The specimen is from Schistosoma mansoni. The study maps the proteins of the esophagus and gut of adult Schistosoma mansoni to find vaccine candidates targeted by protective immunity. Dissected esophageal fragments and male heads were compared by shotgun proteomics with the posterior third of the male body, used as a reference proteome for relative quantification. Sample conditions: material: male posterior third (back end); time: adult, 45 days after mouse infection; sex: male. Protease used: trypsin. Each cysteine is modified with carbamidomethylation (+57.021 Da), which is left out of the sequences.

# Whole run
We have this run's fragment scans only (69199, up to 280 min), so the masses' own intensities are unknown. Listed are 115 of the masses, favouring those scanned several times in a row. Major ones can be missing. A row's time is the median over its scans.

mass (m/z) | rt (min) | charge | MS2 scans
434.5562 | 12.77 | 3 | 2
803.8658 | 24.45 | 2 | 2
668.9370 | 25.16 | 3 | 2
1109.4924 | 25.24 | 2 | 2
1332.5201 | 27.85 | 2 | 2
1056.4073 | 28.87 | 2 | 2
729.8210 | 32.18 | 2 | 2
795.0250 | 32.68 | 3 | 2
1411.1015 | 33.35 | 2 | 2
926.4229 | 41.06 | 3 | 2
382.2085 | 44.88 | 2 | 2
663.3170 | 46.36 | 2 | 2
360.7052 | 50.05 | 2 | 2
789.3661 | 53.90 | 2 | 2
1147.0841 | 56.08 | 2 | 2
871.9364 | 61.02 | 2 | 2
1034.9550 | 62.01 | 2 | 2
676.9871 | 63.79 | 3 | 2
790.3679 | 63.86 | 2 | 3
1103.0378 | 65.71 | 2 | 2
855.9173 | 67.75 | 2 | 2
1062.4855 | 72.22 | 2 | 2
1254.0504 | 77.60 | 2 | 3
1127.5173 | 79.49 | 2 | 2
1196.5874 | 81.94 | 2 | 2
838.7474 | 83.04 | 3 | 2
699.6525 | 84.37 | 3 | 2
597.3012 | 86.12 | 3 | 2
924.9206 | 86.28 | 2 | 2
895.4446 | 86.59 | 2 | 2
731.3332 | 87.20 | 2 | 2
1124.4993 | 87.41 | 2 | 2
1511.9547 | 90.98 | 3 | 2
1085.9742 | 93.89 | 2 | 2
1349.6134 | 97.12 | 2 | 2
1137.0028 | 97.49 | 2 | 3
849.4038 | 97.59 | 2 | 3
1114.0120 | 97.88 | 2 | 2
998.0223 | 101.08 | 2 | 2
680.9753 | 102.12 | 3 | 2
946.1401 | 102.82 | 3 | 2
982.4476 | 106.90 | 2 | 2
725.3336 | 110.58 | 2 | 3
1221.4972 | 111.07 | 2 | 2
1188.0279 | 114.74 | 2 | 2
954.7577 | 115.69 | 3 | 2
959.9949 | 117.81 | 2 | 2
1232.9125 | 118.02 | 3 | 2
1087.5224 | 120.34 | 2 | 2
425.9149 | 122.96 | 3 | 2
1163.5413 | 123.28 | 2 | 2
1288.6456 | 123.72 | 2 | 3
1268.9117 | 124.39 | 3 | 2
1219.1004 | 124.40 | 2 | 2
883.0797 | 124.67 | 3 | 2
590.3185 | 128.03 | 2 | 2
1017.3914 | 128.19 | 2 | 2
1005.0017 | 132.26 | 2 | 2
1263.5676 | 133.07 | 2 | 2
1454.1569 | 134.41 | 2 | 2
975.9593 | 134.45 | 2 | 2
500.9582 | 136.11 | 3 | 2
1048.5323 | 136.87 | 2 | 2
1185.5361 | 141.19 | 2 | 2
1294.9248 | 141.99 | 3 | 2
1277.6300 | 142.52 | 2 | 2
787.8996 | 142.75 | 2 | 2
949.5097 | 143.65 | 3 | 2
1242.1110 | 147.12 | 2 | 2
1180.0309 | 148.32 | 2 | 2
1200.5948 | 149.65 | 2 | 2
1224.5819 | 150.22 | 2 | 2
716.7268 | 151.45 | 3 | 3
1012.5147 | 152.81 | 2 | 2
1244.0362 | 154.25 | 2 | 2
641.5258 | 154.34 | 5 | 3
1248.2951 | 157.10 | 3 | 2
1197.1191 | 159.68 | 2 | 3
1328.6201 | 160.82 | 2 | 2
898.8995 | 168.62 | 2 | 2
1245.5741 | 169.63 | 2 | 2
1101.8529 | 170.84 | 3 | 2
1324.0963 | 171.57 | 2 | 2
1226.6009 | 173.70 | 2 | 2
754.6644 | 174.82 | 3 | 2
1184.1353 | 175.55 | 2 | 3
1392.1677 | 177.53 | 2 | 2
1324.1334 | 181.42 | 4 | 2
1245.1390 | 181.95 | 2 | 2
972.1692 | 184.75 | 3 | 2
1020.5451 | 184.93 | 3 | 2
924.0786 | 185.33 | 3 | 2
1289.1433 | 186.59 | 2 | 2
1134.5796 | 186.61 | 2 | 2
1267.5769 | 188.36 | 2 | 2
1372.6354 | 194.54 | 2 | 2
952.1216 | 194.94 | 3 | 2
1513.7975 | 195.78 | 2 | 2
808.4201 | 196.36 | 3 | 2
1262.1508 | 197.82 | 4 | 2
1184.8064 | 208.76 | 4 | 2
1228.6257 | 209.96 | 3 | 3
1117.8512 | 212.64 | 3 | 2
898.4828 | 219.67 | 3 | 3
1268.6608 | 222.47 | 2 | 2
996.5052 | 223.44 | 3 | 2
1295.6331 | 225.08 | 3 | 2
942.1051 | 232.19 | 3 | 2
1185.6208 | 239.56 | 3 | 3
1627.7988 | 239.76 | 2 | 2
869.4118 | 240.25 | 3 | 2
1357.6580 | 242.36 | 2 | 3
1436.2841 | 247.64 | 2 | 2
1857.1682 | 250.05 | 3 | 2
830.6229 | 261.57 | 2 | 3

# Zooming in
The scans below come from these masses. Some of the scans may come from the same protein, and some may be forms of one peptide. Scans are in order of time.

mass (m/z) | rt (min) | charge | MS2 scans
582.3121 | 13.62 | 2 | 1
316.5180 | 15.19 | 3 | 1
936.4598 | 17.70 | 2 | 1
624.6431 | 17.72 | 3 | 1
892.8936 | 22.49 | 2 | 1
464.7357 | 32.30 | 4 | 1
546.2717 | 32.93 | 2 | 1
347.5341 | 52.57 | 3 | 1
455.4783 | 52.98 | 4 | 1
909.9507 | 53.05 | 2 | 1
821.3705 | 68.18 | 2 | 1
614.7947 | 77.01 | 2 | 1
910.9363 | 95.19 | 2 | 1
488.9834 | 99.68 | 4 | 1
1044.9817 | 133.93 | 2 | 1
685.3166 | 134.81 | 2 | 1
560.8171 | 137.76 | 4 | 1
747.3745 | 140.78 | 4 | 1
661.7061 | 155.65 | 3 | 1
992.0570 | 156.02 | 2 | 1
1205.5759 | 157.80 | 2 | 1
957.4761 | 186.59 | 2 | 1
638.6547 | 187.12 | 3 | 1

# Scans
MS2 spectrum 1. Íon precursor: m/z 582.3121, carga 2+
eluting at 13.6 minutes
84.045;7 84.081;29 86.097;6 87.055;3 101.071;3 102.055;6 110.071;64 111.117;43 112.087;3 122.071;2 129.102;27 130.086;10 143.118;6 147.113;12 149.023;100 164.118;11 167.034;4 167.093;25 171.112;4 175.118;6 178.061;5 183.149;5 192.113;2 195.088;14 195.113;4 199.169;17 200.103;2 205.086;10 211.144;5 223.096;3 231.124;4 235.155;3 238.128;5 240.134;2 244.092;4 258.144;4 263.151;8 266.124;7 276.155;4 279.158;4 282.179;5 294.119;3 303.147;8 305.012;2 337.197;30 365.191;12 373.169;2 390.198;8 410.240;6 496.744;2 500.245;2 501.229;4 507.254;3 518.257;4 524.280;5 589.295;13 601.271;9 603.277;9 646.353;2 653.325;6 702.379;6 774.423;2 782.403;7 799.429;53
Top hit: VAGHPLAQNEK
How sure: 0.99
From: Sorting nexin-3 (G4VLM8)
Assigned peaks: 110.071: imm(H) | 799.429: y7 | 337.197: a4 | 84.081: imm(K-17) | 129.102: y1-18 | 589.295: y5 | 147.113: y1 | 365.191: b4 | 130.086: y1-17 | 390.198: y3 | 266.124: AGH internal | 782.403: y7-17 | 84.045: imm(E-18) | 143.118: a2 | 702.379: y6 | 86.097: imm(L/I) | 102.055: imm(E) | 653.325: PLAQNE internal | 410.240: PLAQ internal | 524.280: PLAQN internal | 282.179: PLA internal | 258.144: y2-18 | 171.112: b2 | 501.229: y4-17 | 518.257: y4 | 276.155: y2 | 101.071: imm(Q) | 87.055: imm(N) | 774.423: b8 | 373.169: y3-17 | 500.245: y4-18

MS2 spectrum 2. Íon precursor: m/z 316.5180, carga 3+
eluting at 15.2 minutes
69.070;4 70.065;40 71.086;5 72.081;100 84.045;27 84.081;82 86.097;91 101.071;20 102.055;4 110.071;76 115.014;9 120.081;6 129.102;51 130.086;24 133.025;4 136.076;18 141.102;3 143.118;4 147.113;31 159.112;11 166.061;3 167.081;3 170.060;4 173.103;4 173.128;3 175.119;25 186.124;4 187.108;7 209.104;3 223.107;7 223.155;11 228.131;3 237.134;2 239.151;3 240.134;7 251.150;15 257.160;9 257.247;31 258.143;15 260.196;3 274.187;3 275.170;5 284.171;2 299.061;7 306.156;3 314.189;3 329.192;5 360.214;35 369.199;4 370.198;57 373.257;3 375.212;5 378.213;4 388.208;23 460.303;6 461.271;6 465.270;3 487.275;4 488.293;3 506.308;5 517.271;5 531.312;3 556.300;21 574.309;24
Top hit: HIHVSVQK
How sure: 0.99
From: Nuclear movement protein related (A0A3Q0KLF0)
Assigned peaks: 72.081: imm(V) | 86.097: imm(L/I) | 84.081: imm(K-17) | 110.071: imm(H) | 370.198: b3-18 | 129.102: y1-18 | 360.214: a3 | 147.113: y1 | 84.045: imm(Q-17) | 130.086: y1-17 | 574.309: b5 | 388.208: b3 | 556.300: b5-18 | 101.071: imm(Q) | 251.150: b2 | 258.143: y2-17 | 159.112: VS-28 internal | 223.155: a2 | 257.160: y2-18 | 187.108: VS internal | 461.271: y4 | 275.170: y2 | 487.275: b4 | 237.134: HV internal

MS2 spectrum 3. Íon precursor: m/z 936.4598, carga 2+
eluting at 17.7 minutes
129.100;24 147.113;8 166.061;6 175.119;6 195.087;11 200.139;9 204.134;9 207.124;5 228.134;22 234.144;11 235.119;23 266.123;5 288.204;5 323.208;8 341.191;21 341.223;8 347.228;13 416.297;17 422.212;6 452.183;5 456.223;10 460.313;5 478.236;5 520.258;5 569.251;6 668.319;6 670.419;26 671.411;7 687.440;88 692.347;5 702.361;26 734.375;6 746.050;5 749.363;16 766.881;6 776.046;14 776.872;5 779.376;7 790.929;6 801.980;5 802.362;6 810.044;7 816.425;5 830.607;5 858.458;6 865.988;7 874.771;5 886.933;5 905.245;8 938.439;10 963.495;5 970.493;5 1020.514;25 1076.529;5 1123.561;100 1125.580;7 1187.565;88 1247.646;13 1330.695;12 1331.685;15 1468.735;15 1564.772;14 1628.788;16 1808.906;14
Top hit: DKPHM(+15.99)NIGTIGHVDHGK
How sure: 0.99
From: Elongation factor Tu (G4V780)
Assigned peaks: 1123.561: b10 | 1020.514: y10 | 129.100: y1-18 | 341.191: y3 | 1628.788: y15 | 749.363: y7 | 1247.646: y12 | 456.223: y4 | 204.134: y2 | 147.113: y1 | 692.347: y6 | 478.236: b4 | 963.495: y9

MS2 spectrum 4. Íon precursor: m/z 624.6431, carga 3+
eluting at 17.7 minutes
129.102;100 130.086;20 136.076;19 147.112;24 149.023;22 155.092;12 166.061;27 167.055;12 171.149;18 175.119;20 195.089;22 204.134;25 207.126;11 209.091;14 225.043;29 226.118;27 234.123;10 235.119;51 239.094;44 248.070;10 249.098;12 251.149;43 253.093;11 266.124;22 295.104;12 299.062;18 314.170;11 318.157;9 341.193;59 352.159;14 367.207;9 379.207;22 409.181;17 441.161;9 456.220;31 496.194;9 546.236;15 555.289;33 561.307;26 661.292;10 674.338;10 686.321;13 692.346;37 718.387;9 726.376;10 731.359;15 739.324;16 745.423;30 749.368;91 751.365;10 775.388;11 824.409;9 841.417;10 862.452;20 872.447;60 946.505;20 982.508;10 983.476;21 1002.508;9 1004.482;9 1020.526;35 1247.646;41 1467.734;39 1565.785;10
Same neutral mass as scan 3, at another charge and at about the same time. The peaks in common include that scan's y1, y2, y3, y4, y6, y7, y10 and y12.
Top hit: DKPHM(+15.99)NIGTIGHVDHGK
How sure: 0.99
From: Elongation factor Tu (G4V780)
Assigned peaks: 129.102: y1-18 | 749.368: y7 | 341.193: y3 | 1247.646: y12 | 1467.734: b14-64 | 692.346: y6 | 1020.526: y10 | 555.289: y5 | 456.220: y4 | 226.118: b2-18 | 204.134: y2 | 147.112: y1 | 862.452: y8 | 130.086: y1-17 | 409.181: GHVD internal | 739.324: b6 | 731.359: y7-18 | 352.159: HVD internal | 674.338: y6-18 | 496.194: PHM(+15.99)N internal | 1002.508: y10-18

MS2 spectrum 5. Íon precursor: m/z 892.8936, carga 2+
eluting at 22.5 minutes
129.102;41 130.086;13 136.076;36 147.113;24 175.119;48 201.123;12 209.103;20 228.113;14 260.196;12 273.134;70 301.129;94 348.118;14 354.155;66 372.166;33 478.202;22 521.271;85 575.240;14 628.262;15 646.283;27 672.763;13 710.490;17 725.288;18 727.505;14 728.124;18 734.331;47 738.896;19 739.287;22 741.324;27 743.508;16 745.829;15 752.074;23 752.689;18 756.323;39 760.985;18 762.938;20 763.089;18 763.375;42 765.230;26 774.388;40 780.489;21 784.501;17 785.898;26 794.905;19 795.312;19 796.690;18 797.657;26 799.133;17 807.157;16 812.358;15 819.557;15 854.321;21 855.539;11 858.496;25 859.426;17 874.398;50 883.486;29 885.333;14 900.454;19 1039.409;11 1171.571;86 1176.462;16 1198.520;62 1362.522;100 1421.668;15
Top hit: HYAHTDCPGHADYIK
How sure: 0.99
From: Elongation factor Tu (G4V780)
Assigned peaks: 1362.522: b12 | 301.129: b2 | 273.134: a2 | 354.155: b3-18 | 129.102: y1-18 | 136.076: imm(Y) | 372.166: b3 | 147.113: y1 | 478.202: PGHAD internal | 900.454: y8 | 1176.462: b10 | 885.333: b7 | 130.086: y1-17 | 672.763: b12-18^2 | 260.196: y2 | 1039.409: b9

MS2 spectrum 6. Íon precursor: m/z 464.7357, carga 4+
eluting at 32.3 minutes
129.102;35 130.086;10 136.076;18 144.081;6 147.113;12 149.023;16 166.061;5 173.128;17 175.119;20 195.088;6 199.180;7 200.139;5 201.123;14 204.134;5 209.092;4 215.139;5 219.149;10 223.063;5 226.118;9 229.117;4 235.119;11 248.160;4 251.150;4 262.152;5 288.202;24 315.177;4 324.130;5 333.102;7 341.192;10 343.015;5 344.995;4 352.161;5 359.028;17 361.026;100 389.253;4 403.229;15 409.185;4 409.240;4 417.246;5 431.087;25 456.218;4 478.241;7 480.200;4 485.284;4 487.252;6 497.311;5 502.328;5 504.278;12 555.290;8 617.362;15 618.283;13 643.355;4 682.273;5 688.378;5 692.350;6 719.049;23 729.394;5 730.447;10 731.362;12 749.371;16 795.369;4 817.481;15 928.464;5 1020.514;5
Against scan 3, the neutral mass is about 15.99 Da lighter. Recurring here: scan 3's b4, y1, y2, y3, y4, y6, y7 and y10.
Top hit: DKPHMNIGTIGHVDHGK
How sure: 0.99
From: Elongation factor Tu (G4V780)
Assigned peaks: 129.102: y1-18 | 749.371: y7 | 147.113: y1 | 731.362: y7-18 | 341.192: y3 | 130.086: y1-17 | 226.118: b2-18 | 555.290: y5 | 478.241: b4 | 692.350: y6 | 1020.514: y10 | 204.134: y2 | 928.464: precursor^2 | 456.218: y4

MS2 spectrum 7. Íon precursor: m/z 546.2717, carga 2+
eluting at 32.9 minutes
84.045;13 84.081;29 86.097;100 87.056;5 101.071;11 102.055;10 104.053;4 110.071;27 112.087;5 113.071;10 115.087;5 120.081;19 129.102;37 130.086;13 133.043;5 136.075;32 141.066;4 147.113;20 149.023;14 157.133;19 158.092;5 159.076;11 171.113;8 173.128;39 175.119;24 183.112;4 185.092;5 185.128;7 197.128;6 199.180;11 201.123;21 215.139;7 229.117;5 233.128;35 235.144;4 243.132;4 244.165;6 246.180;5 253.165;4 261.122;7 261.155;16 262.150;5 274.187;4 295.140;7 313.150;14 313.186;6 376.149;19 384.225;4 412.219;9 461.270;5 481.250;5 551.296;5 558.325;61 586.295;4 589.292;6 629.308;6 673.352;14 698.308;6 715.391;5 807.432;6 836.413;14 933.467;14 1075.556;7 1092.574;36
Top hit: GTPYDPSQVK
How sure: 0.99
From: Nuclear movement protein related (A0A3Q0KLF0)
Assigned peaks: 558.325: y5 | 129.102: y1-18 | 136.075: imm(Y) | 84.081: imm(K-17) | 147.113: y1 | 376.149: PYD internal | 933.467: y8 | 673.352: y6 | 313.150: PSQ internal | 836.413: y7 | 130.086: y1-17 | 84.045: imm(Q-17) | 101.071: imm(Q) | 159.076: b2 | 412.219: PSQV internal | 295.140: PSQ-18 internal | 461.270: y4 | 246.180: y2 | 141.066: b2-18

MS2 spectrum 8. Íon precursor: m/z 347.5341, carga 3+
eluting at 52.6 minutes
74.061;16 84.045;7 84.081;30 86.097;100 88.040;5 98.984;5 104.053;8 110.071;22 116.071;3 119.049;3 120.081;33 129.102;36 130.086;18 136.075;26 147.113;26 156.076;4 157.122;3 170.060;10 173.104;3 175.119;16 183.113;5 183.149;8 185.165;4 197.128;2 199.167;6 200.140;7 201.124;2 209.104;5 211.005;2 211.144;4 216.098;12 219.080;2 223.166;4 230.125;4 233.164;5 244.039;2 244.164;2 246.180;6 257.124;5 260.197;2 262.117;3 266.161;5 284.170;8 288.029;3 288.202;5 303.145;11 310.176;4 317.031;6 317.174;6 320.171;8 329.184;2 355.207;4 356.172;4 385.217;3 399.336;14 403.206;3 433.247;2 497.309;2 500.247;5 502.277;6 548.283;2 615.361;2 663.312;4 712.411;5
Top hit: TNLPIFAHK
How sure: 0.99
From: Sorting nexin-3 (G4VLM8)
Assigned peaks: 86.097: imm(L/I) | 129.102: y1-18 | 120.081: imm(F) | 84.081: imm(K-17) | 147.113: y1 | 110.071: imm(H) | 130.086: y1-17 | 74.061: y1^2 | 216.098: b2 | 284.170: y2 | 183.149: LP-28 internal | 502.277: y4 | 209.104: AH internal | 266.161: y2-18 | 712.411: y6 | 356.172: FAH internal | 355.207: y3 | 211.144: LP internal | 329.184: b3 | 615.361: y5

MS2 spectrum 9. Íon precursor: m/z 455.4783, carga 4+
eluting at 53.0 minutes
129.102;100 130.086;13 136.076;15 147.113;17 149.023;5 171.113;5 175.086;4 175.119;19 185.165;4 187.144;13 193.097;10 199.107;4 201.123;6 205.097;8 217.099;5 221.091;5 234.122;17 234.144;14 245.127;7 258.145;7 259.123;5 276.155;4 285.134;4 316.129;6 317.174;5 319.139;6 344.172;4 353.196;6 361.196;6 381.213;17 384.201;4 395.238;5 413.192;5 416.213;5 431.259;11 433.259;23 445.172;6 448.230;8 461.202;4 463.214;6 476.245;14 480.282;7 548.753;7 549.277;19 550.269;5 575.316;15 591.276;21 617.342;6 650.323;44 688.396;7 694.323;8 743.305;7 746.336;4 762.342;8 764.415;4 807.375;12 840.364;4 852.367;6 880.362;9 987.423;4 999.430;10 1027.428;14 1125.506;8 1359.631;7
Top hit: SKPFTDNHQFHVFSK
How sure: 0.90
From: Elongation factor Tu (G4V780)
Assigned peaks: 129.102: y1-18 | 381.213: y3 | 147.113: y1 | 234.144: y2 | 130.086: y1-17 | 1359.631: y11 | 480.282: y4 | 617.342: y5 | 764.415: y6 | 199.107: b2-17

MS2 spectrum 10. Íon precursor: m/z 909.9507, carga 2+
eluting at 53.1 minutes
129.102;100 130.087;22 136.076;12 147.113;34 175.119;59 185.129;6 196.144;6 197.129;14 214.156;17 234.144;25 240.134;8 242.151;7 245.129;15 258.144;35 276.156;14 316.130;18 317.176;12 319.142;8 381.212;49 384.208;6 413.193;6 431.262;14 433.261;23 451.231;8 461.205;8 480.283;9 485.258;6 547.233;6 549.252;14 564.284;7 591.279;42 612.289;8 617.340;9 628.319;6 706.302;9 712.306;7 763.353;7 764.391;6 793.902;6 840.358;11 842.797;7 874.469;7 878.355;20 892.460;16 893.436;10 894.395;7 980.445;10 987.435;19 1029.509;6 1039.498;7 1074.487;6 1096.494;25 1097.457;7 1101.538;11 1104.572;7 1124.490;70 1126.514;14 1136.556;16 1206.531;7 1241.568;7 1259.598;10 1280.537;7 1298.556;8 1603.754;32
The same neutral mass as scan 9, in a different charge state and at about the same time. Recurring here: scan 9's y1, y2, y3, y4 and y5.
Top hit: SKPFTDNHQFHVFSK
How sure: 0.99
From: Elongation factor Tu (G4V780)
Assigned peaks: 129.102: y1-18 | 381.212: y3 | 147.113: y1 | 1603.754: y13 | 234.144: y2 | 130.087: y1-17 | 892.460: y7 | 617.340: y5 | 480.283: y4 | 461.205: PFTD internal | 712.306: PFTDNH internal | 1241.568: y10-17 | 874.469: y7-18 | 1029.509: y8 | 413.193: HQF internal

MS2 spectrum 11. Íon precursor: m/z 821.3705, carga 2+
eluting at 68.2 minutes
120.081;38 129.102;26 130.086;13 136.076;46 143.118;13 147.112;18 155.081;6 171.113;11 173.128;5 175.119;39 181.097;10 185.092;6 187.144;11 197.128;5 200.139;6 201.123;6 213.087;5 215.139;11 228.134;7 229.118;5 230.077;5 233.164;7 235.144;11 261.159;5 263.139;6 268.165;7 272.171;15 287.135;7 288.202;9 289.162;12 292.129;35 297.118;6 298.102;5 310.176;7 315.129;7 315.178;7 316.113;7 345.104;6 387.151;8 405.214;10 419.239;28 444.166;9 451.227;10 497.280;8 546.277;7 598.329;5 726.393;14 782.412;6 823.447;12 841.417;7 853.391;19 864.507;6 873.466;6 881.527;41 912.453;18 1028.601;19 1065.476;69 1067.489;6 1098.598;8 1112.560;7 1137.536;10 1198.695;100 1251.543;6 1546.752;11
Top hit: VYQADPDCYNGAIR
How sure: 0.90
From: Nuclear movement protein related (A0A3Q0KLF0)
Assigned peaks: 1065.476: y9 | 136.076: imm(Y) | 175.119: y1 | 853.391: y7 | 235.144: a2 | 288.202: y2 | 315.129: QAD internal | 263.139: b2 | 1251.543: y11

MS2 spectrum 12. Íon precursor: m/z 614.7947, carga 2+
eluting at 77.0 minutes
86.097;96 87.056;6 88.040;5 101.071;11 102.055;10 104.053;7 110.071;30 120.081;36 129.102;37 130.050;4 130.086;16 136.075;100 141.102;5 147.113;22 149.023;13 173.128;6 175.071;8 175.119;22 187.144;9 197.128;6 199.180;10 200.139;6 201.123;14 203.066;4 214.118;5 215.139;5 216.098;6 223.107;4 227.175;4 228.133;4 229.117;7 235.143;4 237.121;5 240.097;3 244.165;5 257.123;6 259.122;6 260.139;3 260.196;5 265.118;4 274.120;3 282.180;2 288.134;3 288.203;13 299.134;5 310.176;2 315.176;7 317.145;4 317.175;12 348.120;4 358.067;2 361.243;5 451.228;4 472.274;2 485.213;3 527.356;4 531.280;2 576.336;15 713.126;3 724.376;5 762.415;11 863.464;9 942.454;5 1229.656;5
Top hit: DSYTWSQTIK
How sure: 0.99
From: Nuclear movement protein related (A0A3Q0KLF0)
Assigned peaks: 136.075: imm(Y) | 86.097: imm(L/I) | 129.102: y1-18 | 147.113: y1 | 130.086: y1-17 | 576.336: y5 | 762.415: y6 | 101.071: imm(Q) | 187.144: TI-28 internal | 863.464: y7 | 175.071: a2 | 197.128: TI-18 internal | 216.098: SQ internal | 260.196: y2 | 88.040: a1 | 215.139: TI internal | 361.243: y3 | 237.121: YT-28 internal | 299.134: SQT-18 internal | 203.066: b2 | 265.118: YT internal | 348.120: b3-18 | 317.145: SQT internal | 288.134: TW internal | 274.120: WS internal | 260.139: TW-28 internal | 472.274: y4-17

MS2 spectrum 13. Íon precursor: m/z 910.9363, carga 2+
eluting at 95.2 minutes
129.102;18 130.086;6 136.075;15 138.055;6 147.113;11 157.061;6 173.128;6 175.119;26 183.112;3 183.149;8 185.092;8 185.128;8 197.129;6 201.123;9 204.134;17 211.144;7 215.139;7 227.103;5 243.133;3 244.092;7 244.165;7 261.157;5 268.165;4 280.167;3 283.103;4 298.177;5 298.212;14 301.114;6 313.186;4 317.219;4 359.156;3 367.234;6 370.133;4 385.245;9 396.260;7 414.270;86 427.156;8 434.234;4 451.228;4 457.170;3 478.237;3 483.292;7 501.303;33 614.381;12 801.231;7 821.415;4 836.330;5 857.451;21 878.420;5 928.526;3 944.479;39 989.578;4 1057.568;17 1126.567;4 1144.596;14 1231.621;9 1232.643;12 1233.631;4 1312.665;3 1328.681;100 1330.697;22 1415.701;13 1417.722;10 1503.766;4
Top hit: GSSSSSPSSLSGTTFYIR
How sure: 0.90
From: Vacuolar protein-sorting-associated protein 36 (G4VK07)
Assigned peaks: 1328.681: y12 | 944.479: y8 | 175.119: y1 | 857.451: y7 | 1057.568: y9 | 136.075: imm(Y) | 1144.596: y10 | 1415.701: y13 | 1231.621: y11 | 301.114: b4-18 | 434.234: y3-17 | 359.156: SSSP internal

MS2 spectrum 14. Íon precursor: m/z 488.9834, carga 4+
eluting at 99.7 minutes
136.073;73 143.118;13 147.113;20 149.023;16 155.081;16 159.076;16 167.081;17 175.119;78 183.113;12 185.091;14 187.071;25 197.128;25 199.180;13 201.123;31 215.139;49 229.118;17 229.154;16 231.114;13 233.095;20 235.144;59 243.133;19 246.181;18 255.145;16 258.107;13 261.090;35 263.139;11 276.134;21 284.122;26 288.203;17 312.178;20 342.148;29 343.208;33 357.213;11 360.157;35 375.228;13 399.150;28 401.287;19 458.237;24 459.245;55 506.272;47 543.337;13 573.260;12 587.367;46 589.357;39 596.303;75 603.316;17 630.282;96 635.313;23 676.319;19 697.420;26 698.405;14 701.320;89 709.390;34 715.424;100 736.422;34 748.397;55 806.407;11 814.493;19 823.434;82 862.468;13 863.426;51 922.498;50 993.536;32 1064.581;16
Top hit: EMVMPGEDAAVNLHFHR
How sure: 0.99
From: Elongation factor Tu (G4V780)
Assigned peaks: 823.434: y6 | 175.119: y1 | 596.303: y4 | 459.245: y3 | 922.498: y7 | 360.157: b3 | 261.090: b2 | 709.390: y5 | 993.536: y8 | 342.148: b3-18 | 399.150: PGED internal | 284.122: PGE internal | 312.178: y2 | 233.095: a2 | 1064.581: y9 | 258.107: DAA internal | 806.407: y6-17

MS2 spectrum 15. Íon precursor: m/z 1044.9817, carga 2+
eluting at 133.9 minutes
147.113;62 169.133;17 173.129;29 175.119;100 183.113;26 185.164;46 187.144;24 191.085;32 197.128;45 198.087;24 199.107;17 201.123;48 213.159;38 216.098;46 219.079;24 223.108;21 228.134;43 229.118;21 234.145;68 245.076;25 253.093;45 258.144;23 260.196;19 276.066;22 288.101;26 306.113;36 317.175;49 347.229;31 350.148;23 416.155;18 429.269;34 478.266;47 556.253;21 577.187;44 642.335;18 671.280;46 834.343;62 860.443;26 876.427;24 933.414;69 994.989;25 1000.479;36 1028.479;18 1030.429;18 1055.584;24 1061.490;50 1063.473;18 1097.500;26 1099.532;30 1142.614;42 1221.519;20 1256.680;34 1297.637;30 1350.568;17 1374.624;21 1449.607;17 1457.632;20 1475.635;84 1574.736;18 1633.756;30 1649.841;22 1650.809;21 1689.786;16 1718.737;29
Top hit: SMSIHDYVQCQVYMLSK
How sure: 0.99
From: Elongation factor Tu (G4V780)
Assigned peaks: 933.414: b8 | 234.145: y2 | 147.113: y1 | 834.343: b7 | 478.266: y4 | 671.280: b6 | 306.113: b3 | 191.085: a2 | 347.229: y3 | 288.101: b3-18 | 219.079: b2 | 556.253: b5 | 416.155: HDY internal | 1028.479: y8

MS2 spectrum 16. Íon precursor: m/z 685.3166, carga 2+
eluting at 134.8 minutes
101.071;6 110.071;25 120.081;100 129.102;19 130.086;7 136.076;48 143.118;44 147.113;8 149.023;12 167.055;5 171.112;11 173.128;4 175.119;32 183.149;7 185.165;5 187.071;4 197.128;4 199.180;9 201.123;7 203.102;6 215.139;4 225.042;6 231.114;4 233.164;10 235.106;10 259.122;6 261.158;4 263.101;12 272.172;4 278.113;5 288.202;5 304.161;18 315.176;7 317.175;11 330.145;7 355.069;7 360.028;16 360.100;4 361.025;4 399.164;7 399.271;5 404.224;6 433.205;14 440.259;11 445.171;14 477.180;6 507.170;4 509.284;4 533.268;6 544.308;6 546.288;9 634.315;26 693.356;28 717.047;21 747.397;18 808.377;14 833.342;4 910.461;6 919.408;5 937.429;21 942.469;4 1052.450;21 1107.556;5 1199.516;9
Top hit: GIFDEDFIEER
How sure: 0.99
From: Sorting nexin-3 (G4VLM8)
Assigned peaks: 120.081: imm(F) | 143.118: a2 | 175.119: y1 | 693.356: y5 | 1052.450: y8 | 937.429: b8 | 304.161: y2 | 433.205: b4 | 808.377: y6 | 263.101: FD internal | 171.112: b2 | 233.164: IF-28 internal | 235.106: FD-28 internal | 1199.516: y9 | 546.288: y4 | 261.158: IF internal | 360.100: DED internal | 507.170: FDED internal

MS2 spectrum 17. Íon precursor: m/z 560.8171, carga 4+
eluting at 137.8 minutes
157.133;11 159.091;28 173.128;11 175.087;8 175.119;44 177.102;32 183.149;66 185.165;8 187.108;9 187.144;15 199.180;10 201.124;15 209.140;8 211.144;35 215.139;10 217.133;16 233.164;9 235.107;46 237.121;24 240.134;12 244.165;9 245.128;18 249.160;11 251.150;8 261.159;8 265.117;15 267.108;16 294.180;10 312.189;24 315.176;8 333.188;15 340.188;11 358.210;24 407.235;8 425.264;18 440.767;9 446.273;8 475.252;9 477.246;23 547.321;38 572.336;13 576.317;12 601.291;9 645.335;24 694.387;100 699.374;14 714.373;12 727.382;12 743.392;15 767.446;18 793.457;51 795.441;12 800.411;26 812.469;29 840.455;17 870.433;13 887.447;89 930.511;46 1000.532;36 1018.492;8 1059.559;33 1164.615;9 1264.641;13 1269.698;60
Top hit: EKDKPFLLPIEHVFTITGR
How sure: 0.99
From: Elongation factor Tu (G4V780)
Assigned peaks: 694.387: y6 | 1269.698: y11 | 793.457: y7 | 930.511: y8 | 175.119: y1 | 547.321: y5 | 1059.559: y9 | 358.210: PFL internal | 477.246: PIEH internal | 840.455: b7-18 | 333.188: y3 | 727.382: b6-18 | 240.134: b2-18 | 576.317: PIEHV internal | 340.188: PIE internal | 315.176: y3-18 | 446.273: y4

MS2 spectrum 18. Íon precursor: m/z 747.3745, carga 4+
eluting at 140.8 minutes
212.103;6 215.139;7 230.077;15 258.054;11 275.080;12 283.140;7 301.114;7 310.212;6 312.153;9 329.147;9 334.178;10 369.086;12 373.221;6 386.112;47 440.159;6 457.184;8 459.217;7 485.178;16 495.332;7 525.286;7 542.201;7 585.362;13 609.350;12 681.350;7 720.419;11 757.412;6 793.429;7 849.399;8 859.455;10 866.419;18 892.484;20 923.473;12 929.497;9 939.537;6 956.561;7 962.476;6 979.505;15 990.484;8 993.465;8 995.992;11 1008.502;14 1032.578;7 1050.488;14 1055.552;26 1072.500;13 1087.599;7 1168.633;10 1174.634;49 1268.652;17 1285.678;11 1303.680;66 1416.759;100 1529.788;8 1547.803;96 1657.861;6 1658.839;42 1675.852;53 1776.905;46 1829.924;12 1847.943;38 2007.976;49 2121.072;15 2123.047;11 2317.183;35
Top hit: NDAIWTFHSKENQIQLCLDKIQER
How sure: 0.60
From: Nuclear movement protein related (A0A3Q0KLF0), if the peptide is right
Assigned peaks: 1174.634: y9 | 230.077: b2 | 2121.072: y17-18 | 1072.500: b9 | 1285.678: y10-17 | 301.114: b3 | 1657.861: y13

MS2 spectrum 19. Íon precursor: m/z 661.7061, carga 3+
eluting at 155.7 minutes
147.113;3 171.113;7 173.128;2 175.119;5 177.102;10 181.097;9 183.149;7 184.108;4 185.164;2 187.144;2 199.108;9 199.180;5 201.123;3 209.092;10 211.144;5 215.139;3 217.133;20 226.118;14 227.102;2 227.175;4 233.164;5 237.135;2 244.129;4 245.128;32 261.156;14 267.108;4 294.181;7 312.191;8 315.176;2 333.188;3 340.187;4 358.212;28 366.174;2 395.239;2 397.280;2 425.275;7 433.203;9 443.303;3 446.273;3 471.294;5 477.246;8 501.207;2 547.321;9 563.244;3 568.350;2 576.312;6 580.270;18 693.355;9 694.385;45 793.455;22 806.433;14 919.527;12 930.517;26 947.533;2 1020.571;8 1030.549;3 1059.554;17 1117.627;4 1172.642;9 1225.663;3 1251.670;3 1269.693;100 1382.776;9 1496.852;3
Against scan 17, this peptide measures about 257.14 Da lighter. Shared peaks include scan 17's y3, y4, y5, y6, y7, y8, y9 and y11.
Top hit: DKPFLLPIEHVFTITGR
How sure: 0.99
From: Elongation factor Tu (G4V780)
Assigned peaks: 1269.693: y11 | 694.385: y6 | 245.128: PF internal | 358.212: PFL internal | 930.517: y8 | 793.455: y7 | 217.133: PF-28 internal | 1059.554: y9 | 226.118: b2-18 | 547.321: y5 | 1382.776: y12 | 1172.642: y10 | 477.246: PIEH internal | 183.149: LP-28 internal | 576.312: PIEHV internal | 471.294: PFLL internal | 211.144: LP internal | 175.119: y1 | 199.180: LL-28 internal | 340.187: PIE internal | 244.129: b2 | 267.108: EH internal | 227.175: LL internal | 215.139: TI internal | 333.188: y3 | 446.273: y4 | 187.144: TI-28 internal | 227.102: b2-17 | 237.135: HV internal | 315.176: y3-18 | 568.350: PFLLP internal
Probably co-isolated: GFPTILIFGDNK [z=2] - 147.113: y1 | 261.156: y2 | 433.203: y4 | 580.270: y5 | 693.355: y6 | 919.527: y8 | 1020.571: y9 | 1117.627: y10

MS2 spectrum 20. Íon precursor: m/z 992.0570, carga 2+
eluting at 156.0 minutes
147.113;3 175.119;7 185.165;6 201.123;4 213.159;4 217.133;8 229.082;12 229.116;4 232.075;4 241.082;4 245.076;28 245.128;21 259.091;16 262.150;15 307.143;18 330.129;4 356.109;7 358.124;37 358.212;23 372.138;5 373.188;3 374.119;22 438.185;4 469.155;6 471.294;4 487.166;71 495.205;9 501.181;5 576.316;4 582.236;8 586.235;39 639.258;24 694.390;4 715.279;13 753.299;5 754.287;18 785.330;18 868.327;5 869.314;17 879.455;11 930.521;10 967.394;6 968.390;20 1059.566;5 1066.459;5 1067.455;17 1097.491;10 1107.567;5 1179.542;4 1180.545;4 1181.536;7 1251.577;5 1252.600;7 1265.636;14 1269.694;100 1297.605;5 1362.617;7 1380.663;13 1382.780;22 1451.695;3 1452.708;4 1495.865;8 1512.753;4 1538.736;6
The same neutral mass as scan 19, in a different charge state and at about the same time. The peaks in common include that scan's y1, y6, y8, y9, y11 and y12.
Top hit: DKPFLLPIEHVFTITGR
How sure: 0.90
From: Elongation factor Tu (G4V780)
Assigned peaks: 1269.694: y11 | 1382.780: y12 | 930.521: y8 | 1495.865: y13 | 175.119: y1 | 1059.566: y9 | 694.390: y6

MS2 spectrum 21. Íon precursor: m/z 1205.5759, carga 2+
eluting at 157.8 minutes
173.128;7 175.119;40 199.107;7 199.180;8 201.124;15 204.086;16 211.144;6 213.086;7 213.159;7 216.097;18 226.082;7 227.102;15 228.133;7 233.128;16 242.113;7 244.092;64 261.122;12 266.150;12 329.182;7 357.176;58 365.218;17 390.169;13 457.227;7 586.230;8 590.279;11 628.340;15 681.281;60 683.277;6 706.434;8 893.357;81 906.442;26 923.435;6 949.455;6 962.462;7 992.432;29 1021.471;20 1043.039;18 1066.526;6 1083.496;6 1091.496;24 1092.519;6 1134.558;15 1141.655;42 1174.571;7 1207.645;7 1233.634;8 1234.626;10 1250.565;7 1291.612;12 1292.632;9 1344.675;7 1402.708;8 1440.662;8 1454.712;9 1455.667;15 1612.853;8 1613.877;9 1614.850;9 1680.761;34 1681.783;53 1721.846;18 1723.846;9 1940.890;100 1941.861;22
Top hit: NEILPYPEYSLVVPDSCCVR
How sure: 0.99
From: Tetraspanin (A0A3Q0KCI4)
Assigned peaks: 1940.890: y16 | 893.357: y7 | 244.092: b2 | 681.281: y5 | 357.176: b3 | 175.119: y1 | 1680.761: y14 | 992.432: y8 | 1091.496: y9 | 216.097: a2 | 233.128: PY-28 internal | 227.102: PE internal | 201.124: SL internal | 1291.612: y11 | 261.122: PY internal | 590.279: PEYSL internal | 1614.850: b14 | 213.086: PD internal | 213.159: LV internal | 329.182: a3 | 173.128: SL-28 internal | 226.082: b2-18 | 199.107: PE-28 internal | 211.144: LP internal

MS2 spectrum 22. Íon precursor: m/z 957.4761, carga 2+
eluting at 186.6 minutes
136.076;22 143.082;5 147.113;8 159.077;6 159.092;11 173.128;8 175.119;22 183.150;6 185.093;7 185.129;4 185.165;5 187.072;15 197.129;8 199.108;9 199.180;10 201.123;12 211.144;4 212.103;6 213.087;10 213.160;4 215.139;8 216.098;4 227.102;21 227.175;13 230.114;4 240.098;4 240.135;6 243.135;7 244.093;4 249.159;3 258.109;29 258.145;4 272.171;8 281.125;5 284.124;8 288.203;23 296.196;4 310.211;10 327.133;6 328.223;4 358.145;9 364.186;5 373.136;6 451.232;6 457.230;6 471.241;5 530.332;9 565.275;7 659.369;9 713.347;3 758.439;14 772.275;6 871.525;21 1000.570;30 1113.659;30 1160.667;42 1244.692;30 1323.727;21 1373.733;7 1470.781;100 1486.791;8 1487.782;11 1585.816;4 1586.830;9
Top hit: ADAADPEMLELVELEIR
How sure: 0.99
From: Elongation factor Tu (G4V780)
Assigned peaks: 1470.781: y12 | 1113.659: y9 | 1244.692: y10 | 1000.570: y8 | 258.109: b3 | 288.203: y2 | 175.119: y1 | 871.525: y7 | 227.102: PE internal | 187.072: b2 | 758.439: y6 | 213.087: DP internal | 358.145: PEM internal | 530.332: y4 | 659.369: y5 | 199.108: PE-28 internal | 215.139: LE-28 internal | 284.124: ADP internal | 243.135: LE internal | 185.093: DP-28 internal | 1373.733: y11 | 159.077: a2 | 373.136: DAAD internal | 471.241: ELVE internal | 185.165: LV-28 internal | 143.082: AA internal | 213.160: LV internal | 240.098: b3-18 | 1585.816: y13 | 230.114: a3

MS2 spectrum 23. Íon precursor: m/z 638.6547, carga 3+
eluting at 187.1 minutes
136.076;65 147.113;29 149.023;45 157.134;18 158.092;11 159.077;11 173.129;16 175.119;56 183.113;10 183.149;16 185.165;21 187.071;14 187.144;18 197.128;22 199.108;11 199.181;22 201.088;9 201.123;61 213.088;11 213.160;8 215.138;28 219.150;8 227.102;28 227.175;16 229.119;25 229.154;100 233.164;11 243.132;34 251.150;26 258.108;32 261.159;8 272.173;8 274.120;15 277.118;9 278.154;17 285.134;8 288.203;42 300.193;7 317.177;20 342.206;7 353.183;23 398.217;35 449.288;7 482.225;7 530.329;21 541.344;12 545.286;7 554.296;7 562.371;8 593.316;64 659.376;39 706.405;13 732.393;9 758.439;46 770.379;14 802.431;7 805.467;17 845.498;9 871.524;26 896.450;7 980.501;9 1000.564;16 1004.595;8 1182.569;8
The same neutral mass as scan 22, at another charge. Shared peaks include that scan's b3, y1, y2, y4, y5, y6, y7 and y8.
Top hit: ADAADPEMLELVELEIR
How sure: 0.99
From: Elongation factor Tu (G4V780)
Assigned peaks: 175.119: y1 | 758.439: y6 | 288.203: y2 | 659.376: y5 | 258.108: b3 | 871.524: y7 | 530.329: y4 | 1000.564: y8 | 187.071: b2 | 159.077: a2 | 158.092: y1-17

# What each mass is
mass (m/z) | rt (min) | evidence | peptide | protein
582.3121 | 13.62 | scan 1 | VAGHPLAQNEK | Sorting nexin-3 (G4VLM8)
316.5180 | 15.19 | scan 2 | HIHVSVQK | Nuclear movement protein related (A0A3Q0KLF0)
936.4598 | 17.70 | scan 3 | DKPHM(+15.99)NIGTIGHVDHGK | Elongation factor Tu (G4V780)
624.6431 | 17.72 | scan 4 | DKPHM(+15.99)NIGTIGHVDHGK | Elongation factor Tu (G4V780)
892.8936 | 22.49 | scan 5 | HYAHTDCPGHADYIK | Elongation factor Tu (G4V780)
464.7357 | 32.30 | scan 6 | DKPHMNIGTIGHVDHGK | Elongation factor Tu (G4V780)
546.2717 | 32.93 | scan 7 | GTPYDPSQVK | Nuclear movement protein related (A0A3Q0KLF0)
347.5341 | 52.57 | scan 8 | TNLPIFAHK | Sorting nexin-3 (G4VLM8)
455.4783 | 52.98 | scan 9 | SKPFTDNHQFHVFSK | Elongation factor Tu (G4V780)
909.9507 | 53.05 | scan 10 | SKPFTDNHQFHVFSK | Elongation factor Tu (G4V780)
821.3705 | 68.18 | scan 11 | VYQADPDCYNGAIR | Nuclear movement protein related (A0A3Q0KLF0)
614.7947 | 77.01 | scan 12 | DSYTWSQTIK | Nuclear movement protein related (A0A3Q0KLF0)
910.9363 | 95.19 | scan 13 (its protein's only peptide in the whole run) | GSSSSSPSSLSGTTFYIR | Vacuolar protein-sorting-associated protein 36 (G4VK07) (rests on one peptide)
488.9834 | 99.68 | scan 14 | EMVMPGEDAAVNLHFHR | Elongation factor Tu (G4V780)
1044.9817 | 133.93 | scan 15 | SMSIHDYVQCQVYMLSK | Elongation factor Tu (G4V780)
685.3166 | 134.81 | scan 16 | GIFDEDFIEER | Sorting nexin-3 (G4VLM8)
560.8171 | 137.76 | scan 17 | EKDKPFLLPIEHVFTITGR | Elongation factor Tu (G4V780)
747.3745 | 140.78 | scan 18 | NDAIWTFHSKENQIQLCLDKIQER (uncertain) | Nuclear movement protein related (A0A3Q0KLF0), if the peptide is right
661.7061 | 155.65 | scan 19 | DKPFLLPIEHVFTITGR | Elongation factor Tu (G4V780)
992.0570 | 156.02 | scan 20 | DKPFLLPIEHVFTITGR | Elongation factor Tu (G4V780)
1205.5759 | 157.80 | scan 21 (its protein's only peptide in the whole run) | NEILPYPEYSLVVPDSCCVR | Tetraspanin (A0A3Q0KCI4) (rests on one peptide)
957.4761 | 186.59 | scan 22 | ADAADPEMLELVELEIR | Elongation factor Tu (G4V780)
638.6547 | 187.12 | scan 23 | ADAADPEMLELVELEIR | Elongation factor Tu (G4V780)

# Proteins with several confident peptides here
- Scans 1, 8 and 16: 3 peptides of Sorting nexin-3 (G4VLM8). These scans cover residues 59-67, 112-122 and 133-143 of its 166 residues.
- Scans 2, 7, 11 and 12: 4 peptides of Nuclear movement protein related (A0A3Q0KLF0). These scans cover residues 130-153, 178-185 and 300-309 of its 322 residues. Scan 18 may belong here too.
- Scans 3, 4, 5, 6, 9, 10, 14, 15, 17, 19, 20, 22 and 23: 8 peptides of Elongation factor Tu (G4V780). These scans cover residues 44-60, 111-125, 173-189, 241-259, 333-349, 355-369 and 384-400 of its 438 residues.